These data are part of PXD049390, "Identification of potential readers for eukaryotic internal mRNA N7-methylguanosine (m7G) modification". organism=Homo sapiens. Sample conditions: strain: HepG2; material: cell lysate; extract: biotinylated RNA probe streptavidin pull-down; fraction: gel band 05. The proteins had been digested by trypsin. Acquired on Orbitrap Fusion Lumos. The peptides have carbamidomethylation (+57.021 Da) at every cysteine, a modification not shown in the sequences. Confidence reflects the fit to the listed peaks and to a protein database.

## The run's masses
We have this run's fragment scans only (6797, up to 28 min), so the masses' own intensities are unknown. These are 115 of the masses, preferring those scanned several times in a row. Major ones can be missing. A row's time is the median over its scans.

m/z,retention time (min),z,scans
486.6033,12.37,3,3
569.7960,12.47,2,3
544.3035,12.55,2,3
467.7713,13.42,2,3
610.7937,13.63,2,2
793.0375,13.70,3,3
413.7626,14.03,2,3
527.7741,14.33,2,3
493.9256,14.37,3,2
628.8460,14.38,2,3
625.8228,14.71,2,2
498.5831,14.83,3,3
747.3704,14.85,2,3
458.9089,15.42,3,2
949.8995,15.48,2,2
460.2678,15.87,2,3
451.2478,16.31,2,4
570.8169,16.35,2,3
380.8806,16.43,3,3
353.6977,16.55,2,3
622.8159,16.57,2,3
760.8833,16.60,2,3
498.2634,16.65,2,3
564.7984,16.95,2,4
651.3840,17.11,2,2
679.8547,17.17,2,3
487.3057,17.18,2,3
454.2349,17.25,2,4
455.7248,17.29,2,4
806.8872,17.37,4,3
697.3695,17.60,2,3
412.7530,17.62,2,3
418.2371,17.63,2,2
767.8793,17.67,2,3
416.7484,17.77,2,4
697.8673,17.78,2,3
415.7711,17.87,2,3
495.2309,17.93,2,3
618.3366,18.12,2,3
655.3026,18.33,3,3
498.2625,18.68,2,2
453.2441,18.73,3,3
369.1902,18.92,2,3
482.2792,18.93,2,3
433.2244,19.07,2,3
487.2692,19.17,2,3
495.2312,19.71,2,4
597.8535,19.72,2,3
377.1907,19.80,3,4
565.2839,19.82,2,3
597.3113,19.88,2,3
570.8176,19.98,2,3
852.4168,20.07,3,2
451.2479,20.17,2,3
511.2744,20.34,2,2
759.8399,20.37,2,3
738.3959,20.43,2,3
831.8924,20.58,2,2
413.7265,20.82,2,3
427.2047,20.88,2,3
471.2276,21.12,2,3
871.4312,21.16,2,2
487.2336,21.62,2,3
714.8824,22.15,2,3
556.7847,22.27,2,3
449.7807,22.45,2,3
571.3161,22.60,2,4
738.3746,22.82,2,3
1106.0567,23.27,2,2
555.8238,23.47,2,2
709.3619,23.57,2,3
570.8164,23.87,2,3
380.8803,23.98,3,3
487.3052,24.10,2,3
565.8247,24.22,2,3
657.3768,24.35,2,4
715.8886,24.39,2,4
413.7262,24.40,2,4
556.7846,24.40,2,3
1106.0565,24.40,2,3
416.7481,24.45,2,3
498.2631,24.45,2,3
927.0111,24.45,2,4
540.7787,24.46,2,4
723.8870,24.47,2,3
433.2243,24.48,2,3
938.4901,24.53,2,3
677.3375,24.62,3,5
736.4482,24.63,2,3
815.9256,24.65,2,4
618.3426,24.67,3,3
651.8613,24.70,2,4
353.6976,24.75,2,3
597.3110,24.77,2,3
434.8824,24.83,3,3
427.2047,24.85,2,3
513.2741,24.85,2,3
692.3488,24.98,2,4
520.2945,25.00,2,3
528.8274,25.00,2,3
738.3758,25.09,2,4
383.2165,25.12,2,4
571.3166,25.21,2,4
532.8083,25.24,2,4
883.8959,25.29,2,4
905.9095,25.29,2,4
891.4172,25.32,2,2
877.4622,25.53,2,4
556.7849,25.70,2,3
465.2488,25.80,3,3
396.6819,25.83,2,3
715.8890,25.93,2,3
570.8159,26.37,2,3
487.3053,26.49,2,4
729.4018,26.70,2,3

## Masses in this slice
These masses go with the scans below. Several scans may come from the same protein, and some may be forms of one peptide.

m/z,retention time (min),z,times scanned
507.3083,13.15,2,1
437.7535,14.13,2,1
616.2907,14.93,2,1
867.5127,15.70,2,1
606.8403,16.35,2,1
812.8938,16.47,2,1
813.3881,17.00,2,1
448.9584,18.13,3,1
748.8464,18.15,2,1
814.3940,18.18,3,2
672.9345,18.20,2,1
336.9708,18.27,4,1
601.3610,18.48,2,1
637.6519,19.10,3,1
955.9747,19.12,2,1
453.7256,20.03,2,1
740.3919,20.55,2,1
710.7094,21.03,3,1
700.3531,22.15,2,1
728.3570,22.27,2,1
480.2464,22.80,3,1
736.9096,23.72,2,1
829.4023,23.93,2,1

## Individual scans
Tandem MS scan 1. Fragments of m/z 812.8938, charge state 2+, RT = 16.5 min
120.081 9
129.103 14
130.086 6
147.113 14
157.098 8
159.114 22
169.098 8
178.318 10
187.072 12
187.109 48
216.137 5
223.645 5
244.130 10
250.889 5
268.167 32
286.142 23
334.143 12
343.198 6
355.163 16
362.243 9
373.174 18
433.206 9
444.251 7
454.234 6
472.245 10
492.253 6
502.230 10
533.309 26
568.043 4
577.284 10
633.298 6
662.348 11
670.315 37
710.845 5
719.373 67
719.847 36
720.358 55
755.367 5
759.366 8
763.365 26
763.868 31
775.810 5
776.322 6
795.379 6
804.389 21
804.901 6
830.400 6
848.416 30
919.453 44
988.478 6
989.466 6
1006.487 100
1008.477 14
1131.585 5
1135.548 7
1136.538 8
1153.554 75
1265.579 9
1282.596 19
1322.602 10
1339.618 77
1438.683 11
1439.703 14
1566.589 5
Best hit: VSVGEFSAEGEGNSKK
Estimated confidence: 99%
Fragment matches:
120.081 9 Imm-F
129.103 14 y1-H2O
130.086 6 y1-NH3
147.113 14 y1
157.098 8 int(VG)
159.114 22 a2
169.098 8 b2-H2O
178.318 10 ?
187.072 12 int(GE)
187.109 48 b2
216.137 5 int(SK)
223.645 5 ?
244.130 10 int(SVG)
250.889 5 ?
268.167 32 b3-H2O
286.142 23 int(VGE)
334.143 12 int(GEF)
343.198 6 b4
355.163 16 ?
362.243 9 y3
373.174 18 int(SVGE)
433.206 9 ?
444.251 7 a5
454.234 6 b5-H2O
472.245 10 b5
492.253 6 ?
502.230 10 ?
533.309 26 y5
568.043 4 ?
577.284 10 y11(2+)
633.298 6 ?
662.348 11 y6
670.315 37 y13(2+)
710.845 5 y14-H2O(2+)
719.373 67 y7
719.847 36 y14(2+)
720.358 55 ?
755.367 5 ?
759.366 8 b8-H2O
763.365 26 y15(2+)
763.868 31 y15(2+) M+1
775.810 5 ?
776.322 6 ?
795.379 6 ?
804.389 21 prec-NH3(2+)
804.901 6 ?
830.400 6 y8-H2O
848.416 30 y8
919.453 44 y9
988.478 6 y10-H2O
989.466 6 y10-NH3
1006.487 100 y10
1008.477 14 ?
1131.585 5 ?
1135.548 7 y11-H2O
1136.538 8 y11-NH3
1153.554 75 y11
1265.579 9 y12-NH3
1282.596 19 y12
1322.602 10 y13-NH3
1339.618 77 y13
1438.683 11 y14
1439.703 14 ?
1566.589 5 ?

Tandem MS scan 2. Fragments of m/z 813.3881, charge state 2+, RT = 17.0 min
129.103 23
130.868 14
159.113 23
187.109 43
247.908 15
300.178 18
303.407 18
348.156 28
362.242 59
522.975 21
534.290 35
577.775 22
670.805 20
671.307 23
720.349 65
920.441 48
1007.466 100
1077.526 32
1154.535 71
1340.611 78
Relative to scan 1, the neutral mass is about 0.99 Da heavier. The peaks in common include scan 1's b2 and y3. Moved by the same mass: scan 1's y5 to 534.290, y7 to 720.349, y9 to 920.441, y10 to 1007.466, y11 to 1154.535.
Best hit: VSVGEFSAEGEGN(+0.98)SKK
Estimated confidence: 99%
Fragment matches:
129.103 23 y1-H2O
130.868 14 ?
159.113 23 a2
187.109 43 b2
247.908 15 ?
300.178 18 ?
303.407 18 ?
348.156 28 ?
362.242 59 y3
522.975 21 ?
534.290 35 y5
577.775 22 y11(2+)
670.805 20 y13(2+)
671.307 23 y13(2+) M+1
720.349 65 y7
920.441 48 y9
1007.466 100 y10
1077.526 32 ?
1154.535 71 y11
1340.611 78 y13

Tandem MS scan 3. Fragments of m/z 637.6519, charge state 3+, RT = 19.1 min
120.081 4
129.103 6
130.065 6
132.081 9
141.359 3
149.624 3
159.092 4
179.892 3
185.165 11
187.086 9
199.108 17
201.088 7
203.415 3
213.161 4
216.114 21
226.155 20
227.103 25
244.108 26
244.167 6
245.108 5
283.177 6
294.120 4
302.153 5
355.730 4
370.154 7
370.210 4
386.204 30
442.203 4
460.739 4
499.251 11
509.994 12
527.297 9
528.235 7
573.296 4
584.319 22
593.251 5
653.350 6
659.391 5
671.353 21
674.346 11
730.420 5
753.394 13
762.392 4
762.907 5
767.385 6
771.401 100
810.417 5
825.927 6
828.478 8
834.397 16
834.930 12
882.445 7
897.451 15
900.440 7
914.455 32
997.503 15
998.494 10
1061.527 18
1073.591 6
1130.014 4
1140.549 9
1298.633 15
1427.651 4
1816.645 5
Best hit: GWSGPKPGFPEPTNNTPK
Estimated confidence: 99%
Fragment matches:
120.081 4 Imm-F
129.103 6 y1-H2O
130.065 6 ?
132.081 9 ?
141.359 3 ?
149.624 3 ?
159.092 4 Imm-W
179.892 3 ?
185.165 11 ?
187.086 9 ?
199.108 17 int(PT)
201.088 7 ?
203.415 3 ?
213.161 4 ?
216.114 21 a2
226.155 20 y2-H2O
227.103 25 int(PE)
244.108 26 b2
244.167 6 y2
245.108 5 ?
283.177 6 int(GPK)
294.120 4 ?
302.153 5 int(PGF)
355.730 4 ?
370.154 7 b4-H2O
370.210 4 int(SGPK)
386.204 30 y7(2+)
442.203 4 ?
460.739 4 ?
499.251 11 y9(2+)
509.994 12 ?
527.297 9 int(PKPGF)
528.235 7 ?
573.296 4 y5
584.319 22 ?
593.251 5 ?
653.350 6 ?
659.391 5 ?
671.353 21 ?
674.346 11 y6
730.420 5 ?
753.394 13 y7-H2O
762.392 4 y14(2+)
762.907 5 ?
767.385 6 b8
771.401 100 y7
810.417 5 ?
825.927 6 ?
828.478 8 ?
834.397 16 b16(2+)
834.930 12 ?
882.445 7 y8-H2O
897.451 15 ?
900.440 7 y8
914.455 32 b9
997.503 15 y9
998.494 10 ?
1061.527 18 ?
1073.591 6 ?
1130.014 4 ?
1140.549 9 b11
1298.633 15 y12
1427.651 4 ?
1816.645 5 ?

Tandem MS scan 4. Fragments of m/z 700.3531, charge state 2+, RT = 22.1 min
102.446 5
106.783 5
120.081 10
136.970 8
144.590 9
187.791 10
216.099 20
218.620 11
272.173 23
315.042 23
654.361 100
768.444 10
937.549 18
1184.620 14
Best hit: TNGLLSCLQHEK
Estimated confidence: 60%
Alternative assignments: SQMDGLIPGVEPR picked at isotope +1 - 20%
Fragment matches (best match):
102.446 5 ?
106.783 5 ?
120.081 10 ?
136.970 8 ?
144.590 9 ?
187.791 10 ?
216.099 20 b2
218.620 11 ?
272.173 23 ?
315.042 23 ?
654.361 100 y5
768.444 10 ?
937.549 18 ?
1184.620 14 y10

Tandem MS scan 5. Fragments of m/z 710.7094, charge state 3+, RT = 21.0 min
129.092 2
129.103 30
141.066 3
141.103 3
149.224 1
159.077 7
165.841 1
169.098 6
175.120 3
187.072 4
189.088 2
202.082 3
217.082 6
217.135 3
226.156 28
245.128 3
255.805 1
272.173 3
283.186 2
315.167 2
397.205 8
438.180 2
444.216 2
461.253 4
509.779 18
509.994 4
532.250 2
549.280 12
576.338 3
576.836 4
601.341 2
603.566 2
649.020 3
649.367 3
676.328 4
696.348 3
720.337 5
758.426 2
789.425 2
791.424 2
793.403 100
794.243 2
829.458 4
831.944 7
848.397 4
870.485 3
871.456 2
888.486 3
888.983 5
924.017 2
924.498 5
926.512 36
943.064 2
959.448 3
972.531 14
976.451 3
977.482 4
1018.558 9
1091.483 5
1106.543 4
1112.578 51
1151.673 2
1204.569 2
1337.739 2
Best hit: GEPAIYRPLDPKPFPNYR
Estimated confidence: 99%
Fragment matches:
129.092 2 ?
129.103 30 ?
141.066 3 ?
141.103 3 int(PA-CO)
149.224 1 ?
159.077 7 a2
165.841 1 ?
169.098 6 int(PA)
175.120 3 y1
187.072 4 b2
189.088 2 ?
202.082 3 ?
217.082 6 ?
217.135 3 int(PF-CO)
226.156 28 int(PK)
245.128 3 int(PF)
255.805 1 ?
272.173 3 ?
283.186 2 ?
315.167 2 ?
397.205 8 y6(2+)
438.180 2 ?
444.216 2 ?
461.253 4 y7(2+)
509.779 18 y8(2+)
509.994 4 ?
532.250 2 y4-NH3
549.280 12 y4
576.338 3 ?
576.836 4 ?
601.341 2 ?
603.566 2 ?
649.020 3 ?
649.367 3 ?
676.328 4 ?
696.348 3 y5
720.337 5 ?
758.426 2 ?
789.425 2 ?
791.424 2 b14(2+)
793.403 100 y6
794.243 2 ?
829.458 4 ?
831.944 7 y13(2+)
848.397 4 ?
870.485 3 ?
871.456 2 ?
888.486 3 y14(2+)
888.983 5 y14(2+) M+1
924.017 2 ?
924.498 5 ?
926.512 36 ?
943.064 2 ?
959.448 3 ?
972.531 14 y16(2+)
976.451 3 ?
977.482 4 ?
1018.558 9 y8
1091.483 5 ?
1106.543 4 ?
1112.578 51 b10
1151.673 2 ?
1204.569 2 ?
1337.739 2 b12

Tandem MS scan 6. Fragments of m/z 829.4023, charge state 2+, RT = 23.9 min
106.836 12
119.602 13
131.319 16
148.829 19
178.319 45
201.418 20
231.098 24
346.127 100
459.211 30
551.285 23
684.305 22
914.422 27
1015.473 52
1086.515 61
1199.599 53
Best hit: TEDLLATFSEFQEK
Estimated confidence: 99%
Fragment matches:
106.836 12 ?
119.602 13 ?
131.319 16 ?
148.829 19 ?
178.319 45 ?
201.418 20 ?
231.098 24 b2
346.127 100 b3
459.211 30 b4
551.285 23 y4
684.305 22 ?
914.422 27 y7
1015.473 52 y8
1086.515 61 y9
1199.599 53 y10

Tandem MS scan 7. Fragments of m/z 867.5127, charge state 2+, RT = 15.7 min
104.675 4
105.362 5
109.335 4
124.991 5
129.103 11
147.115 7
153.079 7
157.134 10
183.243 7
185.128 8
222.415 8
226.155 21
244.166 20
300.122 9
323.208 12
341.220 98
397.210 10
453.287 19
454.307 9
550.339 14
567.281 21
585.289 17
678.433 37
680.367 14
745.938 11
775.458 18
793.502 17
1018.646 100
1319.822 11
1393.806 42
Best hit: ALTESTLPKPVQKPPK
Estimated confidence: 90%
Fragment matches:
104.675 4 ?
105.362 5 ?
109.335 4 ?
124.991 5 ?
129.103 11 y1-H2O
147.115 7 y1
153.079 7 ?
157.134 10 a2
183.243 7 ?
185.128 8 b2
222.415 8 ?
226.155 21 y2-H2O
244.166 20 y2
300.122 9 ?
323.208 12 y3-H2O
341.220 98 y3
397.210 10 b4-H2O
453.287 19 int(KPVQ)
454.307 9 ?
550.339 14 int(PKPVQ)
567.281 21 ?
585.289 17 b6-H2O
678.433 37 int(PKPVQK)
680.367 14 ?
745.938 11 b14(2+)
775.458 18 y14(2+)
793.502 17 y7
1018.646 100 y9
1319.822 11 y12
1393.806 42 b13

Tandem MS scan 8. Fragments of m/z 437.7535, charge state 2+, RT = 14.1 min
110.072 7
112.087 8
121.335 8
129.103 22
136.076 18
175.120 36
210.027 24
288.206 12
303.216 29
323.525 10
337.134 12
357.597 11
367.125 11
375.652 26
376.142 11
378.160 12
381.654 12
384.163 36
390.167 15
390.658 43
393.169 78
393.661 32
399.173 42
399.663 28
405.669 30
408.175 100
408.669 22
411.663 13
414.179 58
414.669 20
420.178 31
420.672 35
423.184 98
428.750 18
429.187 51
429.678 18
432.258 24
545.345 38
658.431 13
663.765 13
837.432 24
Best hit: ESLLEKR
Estimated confidence: 90%
Fragment matches:
110.072 7 ?
112.087 8 Imm-R-NH3
121.335 8 ?
129.103 22 ?
136.076 18 ?
175.120 36 y1
210.027 24 ?
288.206 12 ?
303.216 29 y2
323.525 10 ?
337.134 12 ?
357.597 11 ?
367.125 11 ?
375.652 26 ?
376.142 11 ?
378.160 12 ?
381.654 12 ?
384.163 36 ?
390.167 15 ?
390.658 43 ?
393.169 78 ?
393.661 32 ?
399.173 42 ?
399.663 28 ?
405.669 30 ?
408.175 100 ?
408.669 22 ?
411.663 13 ?
414.179 58 ?
414.669 20 ?
420.178 31 ?
420.672 35 ?
423.184 98 ?
428.750 18 prec-H2O(2+)
429.187 51 ?
429.678 18 ?
432.258 24 y3
545.345 38 y4
658.431 13 y5
663.765 13 ?
837.432 24 ?

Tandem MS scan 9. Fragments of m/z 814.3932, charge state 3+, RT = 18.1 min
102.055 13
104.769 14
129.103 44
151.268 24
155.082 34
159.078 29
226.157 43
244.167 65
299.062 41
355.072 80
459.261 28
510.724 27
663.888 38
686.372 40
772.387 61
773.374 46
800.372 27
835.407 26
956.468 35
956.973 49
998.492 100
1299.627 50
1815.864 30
Best hit: TGENKGWSGPKPGFPEPTN(+0.98)NTPK
Estimated confidence: 85%
Fragment matches:
102.055 13 Imm-E
104.769 14 ?
129.103 44 y1-H2O
151.268 24 ?
155.082 34 int(GP)
159.078 29 b2
226.157 43 y2-H2O
244.167 65 y2
299.062 41 ?
355.072 80 ?
459.261 28 y4
510.724 27 ?
663.888 38 ?
686.372 40 ?
772.387 61 y7
773.374 46 b7
800.372 27 ?
835.407 26 b16(2+)
956.468 35 y18(2+)
956.973 49 y18(2+) M+1
998.492 100 y9
1299.627 50 y12
1815.864 30 ?

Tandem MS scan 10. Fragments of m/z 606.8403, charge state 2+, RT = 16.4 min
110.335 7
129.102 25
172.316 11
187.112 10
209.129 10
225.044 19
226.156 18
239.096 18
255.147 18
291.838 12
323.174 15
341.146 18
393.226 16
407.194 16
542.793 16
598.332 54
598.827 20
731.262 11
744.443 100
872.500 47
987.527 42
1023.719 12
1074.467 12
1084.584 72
Best hit: KPDQPLYVPR
Estimated confidence: 90%
Fragment matches:
110.335 7 ?
129.102 25 ?
172.316 11 ?
187.112 10 ?
209.129 10 b2-NH3
225.044 19 ?
226.156 18 b2
239.096 18 ?
255.147 18 y2-NH3
291.838 12 ?
323.174 15 b3-H2O
341.146 18 int(PDQ)
393.226 16 ?
407.194 16 ?
542.793 16 y9(2+)
598.332 54 prec-NH3(2+)
598.827 20 ?
731.262 11 ?
744.443 100 y6
872.500 47 y7
987.527 42 y8
1023.719 12 ?
1074.467 12 ?
1084.584 72 y9

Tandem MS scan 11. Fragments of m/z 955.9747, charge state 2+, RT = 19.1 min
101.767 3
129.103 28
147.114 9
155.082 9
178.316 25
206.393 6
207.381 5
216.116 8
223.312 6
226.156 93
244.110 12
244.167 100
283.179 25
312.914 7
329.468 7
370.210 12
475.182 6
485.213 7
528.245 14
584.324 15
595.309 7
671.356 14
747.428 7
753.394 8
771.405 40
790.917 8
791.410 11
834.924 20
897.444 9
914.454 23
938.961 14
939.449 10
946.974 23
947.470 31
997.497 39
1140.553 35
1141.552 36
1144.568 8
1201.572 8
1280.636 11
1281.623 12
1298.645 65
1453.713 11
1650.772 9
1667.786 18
The same neutral mass as scan 3, at another charge and at about the same time. Shared peaks include scan 3's b2, b9, b11, y2, y7, y9 and y12.
Best hit: GWSGPKPGFPEPTNNTPK
Estimated confidence: 99%
Fragment matches:
101.767 3 ?
129.103 28 y1-H2O
147.114 9 y1
155.082 9 int(GP)
178.316 25 ?
206.393 6 ?
207.381 5 ?
216.116 8 a2
223.312 6 ?
226.156 93 y2-H2O
244.110 12 b2
244.167 100 y2
283.179 25 int(GPK)
312.914 7 ?
329.468 7 ?
370.210 12 int(SGPK)
475.182 6 ?
485.213 7 b5
528.245 14 int(PGFPE)
584.324 15 ?
595.309 7 b6-H2O
671.356 14 ?
747.428 7 ?
753.394 8 y7-H2O
771.405 40 y7
790.917 8 y15(2+)
791.410 11 ?
834.924 20 ?
897.444 9 ?
914.454 23 b9
938.961 14 ?
939.449 10 ?
946.974 23 prec-H2O(2+)
947.470 31 prec-NH3(2+)
997.497 39 y9
1140.553 35 b11
1141.552 36 b11 M+1
1144.568 8 y10
1201.572 8 y11
1280.636 11 y12-H2O
1281.623 12 y12-NH3
1298.645 65 y12
1453.713 11 ?
1650.772 9 b16-NH3
1667.786 18 b16

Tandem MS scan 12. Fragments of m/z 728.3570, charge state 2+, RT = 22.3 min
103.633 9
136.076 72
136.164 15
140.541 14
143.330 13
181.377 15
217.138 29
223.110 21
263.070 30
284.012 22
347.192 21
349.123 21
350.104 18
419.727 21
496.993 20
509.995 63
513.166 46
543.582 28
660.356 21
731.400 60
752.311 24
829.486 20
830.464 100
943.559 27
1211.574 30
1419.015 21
Best hit: YSDM(+15.99)IVAAIQ(+0.98)AEK
Estimated confidence: 85%
Fragment matches:
103.633 9 ?
136.076 72 Imm-Y
136.164 15 ?
140.541 14 ?
143.330 13 ?
181.377 15 ?
217.138 29 ?
223.110 21 a2
263.070 30 int(DM(+15.99))
284.012 22 ?
347.192 21 y3
349.123 21 ?
350.104 18 int(SDM(+15.99))
419.727 21 ?
496.993 20 ?
509.995 63 ?
513.166 46 b4
543.582 28 ?
660.356 21 y6
731.400 60 y7
752.311 24 ?
829.486 20 ?
830.464 100 y8
943.559 27 y9
1211.574 30 ?
1419.015 21 ?

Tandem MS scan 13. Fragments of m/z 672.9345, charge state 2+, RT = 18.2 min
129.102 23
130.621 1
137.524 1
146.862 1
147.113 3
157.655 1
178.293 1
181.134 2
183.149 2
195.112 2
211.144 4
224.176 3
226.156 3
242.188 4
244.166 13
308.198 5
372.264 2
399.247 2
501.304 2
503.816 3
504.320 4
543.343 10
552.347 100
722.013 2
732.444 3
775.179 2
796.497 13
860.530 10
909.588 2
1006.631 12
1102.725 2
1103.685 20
Best hit: KLPPLPVVEKPK
Estimated confidence: 99%
Fragment matches:
129.102 23 y1-H2O
130.621 1 ?
137.524 1 ?
146.862 1 ?
147.113 3 y1
157.655 1 ?
178.293 1 ?
181.134 2 ?
183.149 2 int(LP-CO)
195.112 2 int(PP)
211.144 4 int(LP)
224.176 3 b2-H2O
226.156 3 y2-H2O
242.188 4 b2
244.166 13 y2
308.198 5 int(LPP)
372.264 2 y3
399.247 2 ?
501.304 2 y4
503.816 3 y9(2+)
504.320 4 int(PPLPV)
543.343 10 y10-H2O(2+)
552.347 100 y10(2+)
722.013 2 ?
732.444 3 ?
775.179 2 ?
796.497 13 y7
860.530 10 ?
909.588 2 y8
1006.631 12 y9
1102.725 2 ?
1103.685 20 y10

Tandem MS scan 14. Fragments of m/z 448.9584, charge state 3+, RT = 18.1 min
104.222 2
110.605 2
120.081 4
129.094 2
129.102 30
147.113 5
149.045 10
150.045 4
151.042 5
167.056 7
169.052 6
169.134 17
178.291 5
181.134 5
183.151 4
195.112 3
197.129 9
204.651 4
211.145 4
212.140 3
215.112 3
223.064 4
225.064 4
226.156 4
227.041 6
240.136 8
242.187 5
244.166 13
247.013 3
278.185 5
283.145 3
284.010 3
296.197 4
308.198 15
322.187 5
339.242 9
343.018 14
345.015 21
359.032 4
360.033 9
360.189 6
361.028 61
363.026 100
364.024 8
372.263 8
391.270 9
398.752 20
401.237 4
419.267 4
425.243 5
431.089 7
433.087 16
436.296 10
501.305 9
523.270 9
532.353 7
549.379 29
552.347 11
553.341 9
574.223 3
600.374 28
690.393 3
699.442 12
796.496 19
Same neutral mass as scan 13, at another charge and at about the same time. The peaks in common include scan 13's b2, y1, y2, y3, y4, y7 and y10(2+).
Best hit: KLPPLPVVEKPK
Estimated confidence: 99%
Fragment matches:
104.222 2 ?
110.605 2 ?
120.081 4 ?
129.094 2 ?
129.102 30 y1-H2O
147.113 5 y1
149.045 10 ?
150.045 4 ?
151.042 5 ?
167.056 7 ?
169.052 6 ?
169.134 17 ?
178.291 5 ?
181.134 5 ?
183.151 4 ?
195.112 3 ?
197.129 9 ?
204.651 4 ?
211.145 4 ?
212.140 3 ?
215.112 3 ?
223.064 4 ?
225.064 4 ?
226.156 4 y2-H2O
227.041 6 ?
240.136 8 ?
242.187 5 b2
244.166 13 y2
247.013 3 ?
278.185 5 ?
283.145 3 ?
284.010 3 ?
296.197 4 int(PVV)
308.198 15 int(LPP)
322.187 5 ?
339.242 9 b3
343.018 14 ?
345.015 21 ?
359.032 4 ?
360.033 9 ?
360.189 6 ?
361.028 61 ?
363.026 100 ?
364.024 8 ?
372.263 8 y3
391.270 9 ?
398.752 20 y7(2+)
401.237 4 ?
419.267 4 b4-NH3
425.243 5 int(PVVE)
431.089 7 ?
433.087 16 ?
436.296 10 b4
501.305 9 y4
523.270 9 ?
532.353 7 b5-NH3
549.379 29 b5
552.347 11 y10(2+)
553.341 9 ?
574.223 3 ?
600.374 28 y5
690.393 3 ?
699.442 12 y6
796.496 19 y7

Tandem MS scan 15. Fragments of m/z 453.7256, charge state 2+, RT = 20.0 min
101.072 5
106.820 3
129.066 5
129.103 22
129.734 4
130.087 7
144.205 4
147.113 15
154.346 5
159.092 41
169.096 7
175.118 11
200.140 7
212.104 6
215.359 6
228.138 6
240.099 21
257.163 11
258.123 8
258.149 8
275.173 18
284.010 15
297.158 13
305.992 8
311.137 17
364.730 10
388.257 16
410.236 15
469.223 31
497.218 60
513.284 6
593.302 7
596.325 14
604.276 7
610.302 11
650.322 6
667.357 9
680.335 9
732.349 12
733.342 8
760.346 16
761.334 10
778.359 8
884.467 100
Best hit: no reliable match

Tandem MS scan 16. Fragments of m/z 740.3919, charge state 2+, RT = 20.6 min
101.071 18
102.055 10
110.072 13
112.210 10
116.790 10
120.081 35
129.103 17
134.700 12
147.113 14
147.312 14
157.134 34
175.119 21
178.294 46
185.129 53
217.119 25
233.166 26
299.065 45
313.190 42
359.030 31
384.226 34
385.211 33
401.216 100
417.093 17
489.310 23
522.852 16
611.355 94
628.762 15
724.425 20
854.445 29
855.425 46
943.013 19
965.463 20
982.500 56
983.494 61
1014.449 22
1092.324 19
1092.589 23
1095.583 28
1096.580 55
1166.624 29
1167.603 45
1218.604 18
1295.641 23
Best hit: ALQALQN(+0.98)EPIPER
Estimated confidence: 55%
Alternative assignments: ALQALQ(+0.98)NEPIPER - 30%
Fragment matches (best match):
101.071 18 Imm-Q
102.055 10 Imm-E
110.072 13 ?
112.210 10 ?
116.790 10 ?
120.081 35 ?
129.103 17 ?
134.700 12 ?
147.113 14 ?
147.312 14 ?
157.134 34 a2
175.119 21 y1
178.294 46 ?
185.129 53 b2
217.119 25 ?
233.166 26 ?
299.065 45 ?
313.190 42 b3
359.030 31 ?
384.226 34 b4
385.211 33 ?
401.216 100 y3
417.093 17 ?
489.310 23 ?
522.852 16 ?
611.355 94 y5
628.762 15 ?
724.425 20 ?
854.445 29 ?
855.425 46 y7
943.013 19 ?
965.463 20 y8-H2O
982.500 56 ?
983.494 61 y8
1014.449 22 ?
1092.324 19 ?
1092.589 23 ?
1095.583 28 ?
1096.580 55 y9
1166.624 29 ?
1167.603 45 y10
1218.604 18 ?
1295.641 23 ?

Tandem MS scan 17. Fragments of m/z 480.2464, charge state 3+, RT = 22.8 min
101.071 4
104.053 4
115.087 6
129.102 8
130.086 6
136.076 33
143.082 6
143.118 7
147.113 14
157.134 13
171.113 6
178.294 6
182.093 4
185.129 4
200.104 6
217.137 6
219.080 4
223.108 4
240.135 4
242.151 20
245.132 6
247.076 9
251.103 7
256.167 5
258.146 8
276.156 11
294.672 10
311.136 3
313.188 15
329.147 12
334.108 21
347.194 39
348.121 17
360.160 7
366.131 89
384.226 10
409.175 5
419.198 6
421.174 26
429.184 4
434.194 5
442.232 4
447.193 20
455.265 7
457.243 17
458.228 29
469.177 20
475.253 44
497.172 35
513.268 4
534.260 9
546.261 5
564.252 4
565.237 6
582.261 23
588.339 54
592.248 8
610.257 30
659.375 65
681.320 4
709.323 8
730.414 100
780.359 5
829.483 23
Best hit: YSDMIVAAIQAEK
Estimated confidence: 99%
Fragment matches:
101.071 4 Imm-Q
104.053 4 Imm-M
115.087 6 int(AA-CO)
129.102 8 y1-H2O
130.086 6 y1-NH3
136.076 33 Imm-Y
143.082 6 int(AA)
143.118 7 int(VA-CO)
147.113 14 y1
157.134 13 int(AI-CO)
171.113 6 int(VA)
178.294 6 ?
182.093 4 ?
185.129 4 int(AI)
200.104 6 int(QA)
217.137 6 int(MI-CO)
219.080 4 int(DM-CO)
223.108 4 a2
240.135 4 ?
242.151 20 int(IQ)
245.132 6 int(MI)
247.076 9 int(DM)
251.103 7 b2
256.167 5 int(AAI)
258.146 8 y2-H2O
276.156 11 y2
294.672 10 y5(2+)
311.136 3 int(QAE-H2O)
313.188 15 int(AIQ)
329.147 12 int(QAE)
334.108 21 int(SDM)
347.194 39 y3
348.121 17 b3-H2O
360.160 7 int(DMI)
366.131 89 b3
384.226 10 int(AAIQ)
409.175 5 ?
419.198 6 ?
421.174 26 ?
429.184 4 ?
434.194 5 ?
442.232 4 int(IQAE)
447.193 20 int(SDMI)
455.265 7 ?
457.243 17 y4-H2O
458.228 29 y4-NH3
469.177 20 a4
475.253 44 y4
497.172 35 b4
513.268 4 ?
534.260 9 ?
546.261 5 ?
564.252 4 ?
565.237 6 ?
582.261 23 a5
588.339 54 y5
592.248 8 b5-H2O
610.257 30 b5
659.375 65 y6
681.320 4 ?
709.323 8 b6
730.414 100 y7
780.359 5 b7
829.483 23 y8

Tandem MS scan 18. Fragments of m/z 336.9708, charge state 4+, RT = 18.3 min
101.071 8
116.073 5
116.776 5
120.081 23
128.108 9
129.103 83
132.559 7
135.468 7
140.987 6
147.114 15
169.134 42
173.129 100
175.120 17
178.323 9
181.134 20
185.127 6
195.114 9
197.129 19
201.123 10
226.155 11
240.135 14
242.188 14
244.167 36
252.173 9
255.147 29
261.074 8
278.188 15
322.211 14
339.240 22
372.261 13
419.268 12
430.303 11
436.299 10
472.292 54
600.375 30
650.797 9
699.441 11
The same neutral mass as scan 13, at another charge and at about the same time. Recurring here: that scan's b2, y1, y2 and y3.
Best hit: KLPPLPVVEKPK
Estimated confidence: 99%
Fragment matches:
101.071 8 ?
116.073 5 ?
116.776 5 ?
120.081 23 ?
128.108 9 ?
129.103 83 y1-H2O
132.559 7 ?
135.468 7 ?
140.987 6 ?
147.114 15 y1
169.134 42 ?
173.129 100 ?
175.120 17 ?
178.323 9 ?
181.134 20 ?
185.127 6 ?
195.114 9 ?
197.129 19 ?
201.123 10 ?
226.155 11 y2-H2O
240.135 14 ?
242.188 14 b2
244.167 36 y2
252.173 9 ?
255.147 29 ?
261.074 8 ?
278.188 15 ?
322.211 14 b3-NH3
339.240 22 b3
372.261 13 y3
419.268 12 b4-NH3
430.303 11 ?
436.299 10 b4
472.292 54 ?
600.375 30 y5
650.797 9 ?
699.441 11 y6

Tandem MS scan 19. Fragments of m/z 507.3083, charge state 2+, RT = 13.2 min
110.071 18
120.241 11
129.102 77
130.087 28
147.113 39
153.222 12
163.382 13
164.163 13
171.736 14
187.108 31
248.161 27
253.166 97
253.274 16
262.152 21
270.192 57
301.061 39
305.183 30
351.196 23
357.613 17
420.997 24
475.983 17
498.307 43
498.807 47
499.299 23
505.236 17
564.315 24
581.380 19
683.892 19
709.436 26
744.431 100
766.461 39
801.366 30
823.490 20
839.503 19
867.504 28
Best hit: IRPLTQGTK
Estimated confidence: 99%
Fragment matches:
110.071 18 ?
120.241 11 ?
129.102 77 y1-H2O
130.087 28 y1-NH3
147.113 39 y1
153.222 12 ?
163.382 13 ?
164.163 13 ?
171.736 14 ?
187.108 31 ?
248.161 27 y2
253.166 97 b2-NH3
253.274 16 ?
262.152 21 ?
270.192 57 b2
301.061 39 ?
305.183 30 y3
351.196 23 ?
357.613 17 ?
420.997 24 ?
475.983 17 ?
498.307 43 prec-H2O(2+)
498.807 47 prec-H2O(2+) M+1
499.299 23 ?
505.236 17 ?
564.315 24 ?
581.380 19 b5
683.892 19 ?
709.436 26 b6
744.431 100 y7
766.461 39 b7
801.366 30 ?
823.490 20 ?
839.503 19 ?
867.504 28 b8

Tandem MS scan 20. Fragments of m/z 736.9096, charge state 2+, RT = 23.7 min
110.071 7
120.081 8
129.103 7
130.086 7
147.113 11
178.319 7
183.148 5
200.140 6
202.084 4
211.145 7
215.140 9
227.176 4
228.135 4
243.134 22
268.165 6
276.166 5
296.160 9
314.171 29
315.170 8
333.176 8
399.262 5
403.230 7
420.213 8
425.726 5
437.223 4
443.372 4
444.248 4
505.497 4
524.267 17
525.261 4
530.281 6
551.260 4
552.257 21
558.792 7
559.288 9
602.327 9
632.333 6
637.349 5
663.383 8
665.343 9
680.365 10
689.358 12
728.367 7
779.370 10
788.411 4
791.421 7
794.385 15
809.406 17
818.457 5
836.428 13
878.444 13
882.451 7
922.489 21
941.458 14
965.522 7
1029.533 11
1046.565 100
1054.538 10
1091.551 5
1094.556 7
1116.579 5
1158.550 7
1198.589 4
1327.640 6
Best hit: ELALPLFSPATASR
Estimated confidence: 90%
Fragment matches:
110.071 7 ?
120.081 8 Imm-F
129.103 7 ?
130.086 7 ?
147.113 11 ?
178.319 7 ?
183.148 5 ?
200.140 6 ?
202.084 4 ?
211.145 7 ?
215.140 9 a2
227.176 4 ?
228.135 4 ?
243.134 22 b2
268.165 6 ?
276.166 5 ?
296.160 9 b3-H2O
314.171 29 b3
315.170 8 ?
333.176 8 ?
399.262 5 ?
403.230 7 ?
420.213 8 ?
425.726 5 ?
437.223 4 ?
443.372 4 ?
444.248 4 ?
505.497 4 ?
524.267 17 ?
525.261 4 ?
530.281 6 ?
551.260 4 ?
552.257 21 ?
558.792 7 ?
559.288 9 ?
602.327 9 y6
632.333 6 ?
637.349 5 ?
663.383 8 y13-H2O(2+)
665.343 9 ?
680.365 10 ?
689.358 12 y7
728.367 7 ?
779.370 10 ?
788.411 4 ?
791.421 7 ?
794.385 15 ?
809.406 17 ?
818.457 5 ?
836.428 13 y8
878.444 13 ?
882.451 7 ?
922.489 21 ?
941.458 14 ?
965.522 7 ?
1029.533 11 y10-NH3
1046.565 100 y10
1054.538 10 ?
1091.551 5 ?
1094.556 7 ?
1116.579 5 ?
1158.550 7 ?
1198.589 4 ?
1327.640 6 ?
Another precursor seems to contribute: LGEHNIDVLEGNEQFINAAK [z=3] - y1 147.113, y4 403.230, b5 551.260, b7 779.370, b8 878.444, y10 1091.551

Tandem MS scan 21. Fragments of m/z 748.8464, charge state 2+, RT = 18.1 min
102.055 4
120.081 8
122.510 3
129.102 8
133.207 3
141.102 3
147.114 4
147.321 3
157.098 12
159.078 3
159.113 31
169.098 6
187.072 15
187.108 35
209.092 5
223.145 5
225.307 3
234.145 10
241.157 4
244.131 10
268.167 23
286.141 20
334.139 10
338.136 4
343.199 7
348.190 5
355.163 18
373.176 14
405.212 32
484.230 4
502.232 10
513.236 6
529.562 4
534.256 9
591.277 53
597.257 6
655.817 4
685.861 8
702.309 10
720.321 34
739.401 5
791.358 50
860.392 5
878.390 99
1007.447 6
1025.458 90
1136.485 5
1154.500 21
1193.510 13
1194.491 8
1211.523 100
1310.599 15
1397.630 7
Relative to scan 1, this peptide measures about 128.09 Da lighter. The peaks in common include that scan's b2, b4 and y1. Shifted by that mass: that scan's y3 to 234.145 (y2 here), y5 to 405.212 (y4 here), y6 to 534.256 (y5 here), y7 to 591.277 (y6 here), y8 to 720.321 (y7 here).
Best hit: VSVGEFSAEGEGNSK
Estimated confidence: 99%
Fragment matches:
102.055 4 Imm-E
120.081 8 Imm-F
122.510 3 ?
129.102 8 y1-H2O
133.207 3 ?
141.102 3 ?
147.114 4 y1
147.321 3 ?
157.098 12 int(VG)
159.078 3 int(SA)
159.113 31 a2
169.098 6 b2-H2O
187.072 15 int(GE)
187.108 35 b2
209.092 5 ?
223.145 5 ?
225.307 3 ?
234.145 10 y2
241.157 4 ?
244.131 10 int(SVG)
268.167 23 b3-H2O
286.141 20 int(VGE)
334.139 10 int(GEF)
338.136 4 ?
343.199 7 b4
348.190 5 y3
355.163 18 ?
373.176 14 int(SVGE)
405.212 32 y4
484.230 4 ?
502.232 10 ?
513.236 6 y10(2+)
529.562 4 ?
534.256 9 y5
591.277 53 y6
597.257 6 y12-H2O(2+)
655.817 4 ?
685.861 8 ?
702.309 10 y7-H2O
720.321 34 y7
739.401 5 ?
791.358 50 y8
860.392 5 ?
878.390 99 y9
1007.447 6 y10-H2O
1025.458 90 y10
1136.485 5 y11-H2O
1154.500 21 y11
1193.510 13 y12-H2O
1194.491 8 y12-NH3
1211.523 100 y12
1310.599 15 y13
1397.630 7 y14

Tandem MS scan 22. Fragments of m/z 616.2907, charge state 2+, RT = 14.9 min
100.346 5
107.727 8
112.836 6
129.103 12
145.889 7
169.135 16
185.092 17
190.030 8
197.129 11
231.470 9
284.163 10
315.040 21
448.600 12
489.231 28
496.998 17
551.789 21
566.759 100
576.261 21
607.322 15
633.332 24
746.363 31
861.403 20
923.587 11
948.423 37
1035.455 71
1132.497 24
Best hit: VPSSDGLSGPCR
Estimated confidence: 99%
Fragment matches:
100.346 5 ?
107.727 8 ?
112.836 6 ?
129.103 12 ?
145.889 7 ?
169.135 16 a2
185.092 17 int(PS)
190.030 8 ?
197.129 11 b2
231.470 9 ?
284.163 10 b3
315.040 21 ?
448.600 12 ?
489.231 28 y4
496.998 17 ?
551.789 21 ?
566.759 100 y11(2+)
576.261 21 y5
607.322 15 ?
633.332 24 ?
746.363 31 y7
861.403 20 y8
923.587 11 ?
948.423 37 y9
1035.455 71 y10
1132.497 24 y11

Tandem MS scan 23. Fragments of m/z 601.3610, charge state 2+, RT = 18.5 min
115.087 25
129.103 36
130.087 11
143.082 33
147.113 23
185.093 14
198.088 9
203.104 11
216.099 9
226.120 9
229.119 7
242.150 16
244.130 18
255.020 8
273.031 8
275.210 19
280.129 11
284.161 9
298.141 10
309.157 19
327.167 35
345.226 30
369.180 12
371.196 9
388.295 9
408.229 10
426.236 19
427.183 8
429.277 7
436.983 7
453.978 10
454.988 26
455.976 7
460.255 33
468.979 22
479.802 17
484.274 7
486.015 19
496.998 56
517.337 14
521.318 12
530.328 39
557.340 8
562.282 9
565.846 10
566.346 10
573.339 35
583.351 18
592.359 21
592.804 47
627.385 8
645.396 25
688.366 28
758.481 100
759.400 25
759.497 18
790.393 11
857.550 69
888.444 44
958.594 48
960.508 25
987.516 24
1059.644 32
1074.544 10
Best hit: AATTVLQELKK
Estimated confidence: 99%
Fragment matches:
115.087 25 a2
129.103 36 y1-H2O
130.087 11 y1-NH3
143.082 33 b2
147.113 23 y1
185.093 14 int(TT-H2O)
198.088 9 ?
203.104 11 int(TT)
216.099 9 ?
226.120 9 b3-H2O
229.119 7 ?
242.150 16 int(LQ)
244.130 18 b3
255.020 8 ?
273.031 8 ?
275.210 19 y2
280.129 11 ?
284.161 9 ?
298.141 10 ?
309.157 19 ?
327.167 35 b4-H2O
345.226 30 ?
369.180 12 ?
371.196 9 int(LQE)
388.295 9 y3
408.229 10 ?
426.236 19 b5-H2O
427.183 8 ?
429.277 7 y7(2+)
436.983 7 ?
453.978 10 ?
454.988 26 ?
455.976 7 ?
460.255 33 ?
468.979 22 ?
479.802 17 y8(2+)
484.274 7 ?
486.015 19 ?
496.998 56 ?
517.337 14 y4
521.318 12 y9-H2O(2+)
530.328 39 y9(2+)
557.340 8 ?
562.282 9 ?
565.846 10 y10(2+)
566.346 10 y10(2+) M+1
573.339 35 ?
583.351 18 ?
592.359 21 prec-H2O(2+)
592.804 47 ?
627.385 8 y5-H2O
645.396 25 y5
688.366 28 ?
758.481 100 y6
759.400 25 ?
759.497 18 ?
790.393 11 ?
857.550 69 y7
888.444 44 ?
958.594 48 y8
960.508 25 ?
987.516 24 ?
1059.644 32 y9
1074.544 10 ?

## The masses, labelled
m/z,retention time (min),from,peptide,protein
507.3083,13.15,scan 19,IRPLTQGTK,R3HCC1
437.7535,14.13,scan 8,ESLLEKR,R3HCC1 (or a close relative)
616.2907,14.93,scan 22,VPSSDGLSGPCR,R3HCC1
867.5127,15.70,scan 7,ALTESTLPKPVQKPPK,STAU2
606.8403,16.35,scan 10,KPDQPLYVPR,R3HCC1
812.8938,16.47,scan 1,VSVGEFSAEGEGNSKK,STAU2
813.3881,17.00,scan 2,VSVGEFSAEGEGN(+0.98)SKK,STAU2
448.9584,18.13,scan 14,KLPPLPVVEKPK,STAU2
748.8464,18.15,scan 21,VSVGEFSAEGEGNSK,STAU2
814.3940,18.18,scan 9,TGENKGWSGPKPGFPEPTN(+0.98)NTPK,STAU2
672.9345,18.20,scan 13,KLPPLPVVEKPK,STAU2
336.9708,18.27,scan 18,KLPPLPVVEKPK,STAU2
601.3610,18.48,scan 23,AATTVLQELKK,STAU2
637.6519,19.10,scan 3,GWSGPKPGFPEPTNNTPK,STAU2
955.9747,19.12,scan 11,GWSGPKPGFPEPTNNTPK,STAU2
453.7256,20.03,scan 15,unknown,-
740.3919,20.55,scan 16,ALQALQN(+0.98)EPIPER (site uncertain),STAU2
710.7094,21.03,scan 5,GEPAIYRPLDPKPFPNYR,STAU2
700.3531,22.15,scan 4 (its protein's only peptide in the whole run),TNGLLSCLQHEK (uncertain),"TOPAZ1, if the peptide is right (rests on one peptide)"
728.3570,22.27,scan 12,YSDM(+15.99)IVAAIQ(+0.98)AEK,H1-0
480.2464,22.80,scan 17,YSDMIVAAIQAEK,H1-0
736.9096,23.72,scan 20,ELALPLFSPATASR,TAF3
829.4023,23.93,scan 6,TEDLLATFSEFQEK,R3HCC1

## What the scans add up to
- Scans 1, 2, 3, 5, 7, 9, 11, 13, 14, 16, 18, 21 and 23: 9 peptides of Double-stranded RNA-binding protein Staufen homolog 2 (STAU2, Q9NUL3). These scans cover residues 69-84, 108-125, 175-187, 243-258, 264-285 and 388-410 of its 570 residues.
- Scans 6, 8, 10, 19 and 22: 5 peptides of R3H and coiled-coil domain-containing protein 1 (R3HCC1, Q9Y3T6). These scans cover residues 84-95, 132-141, 247-253, 331-344 and 379-387 of its 440 residues. 1 of the peptides could also come from a close relative.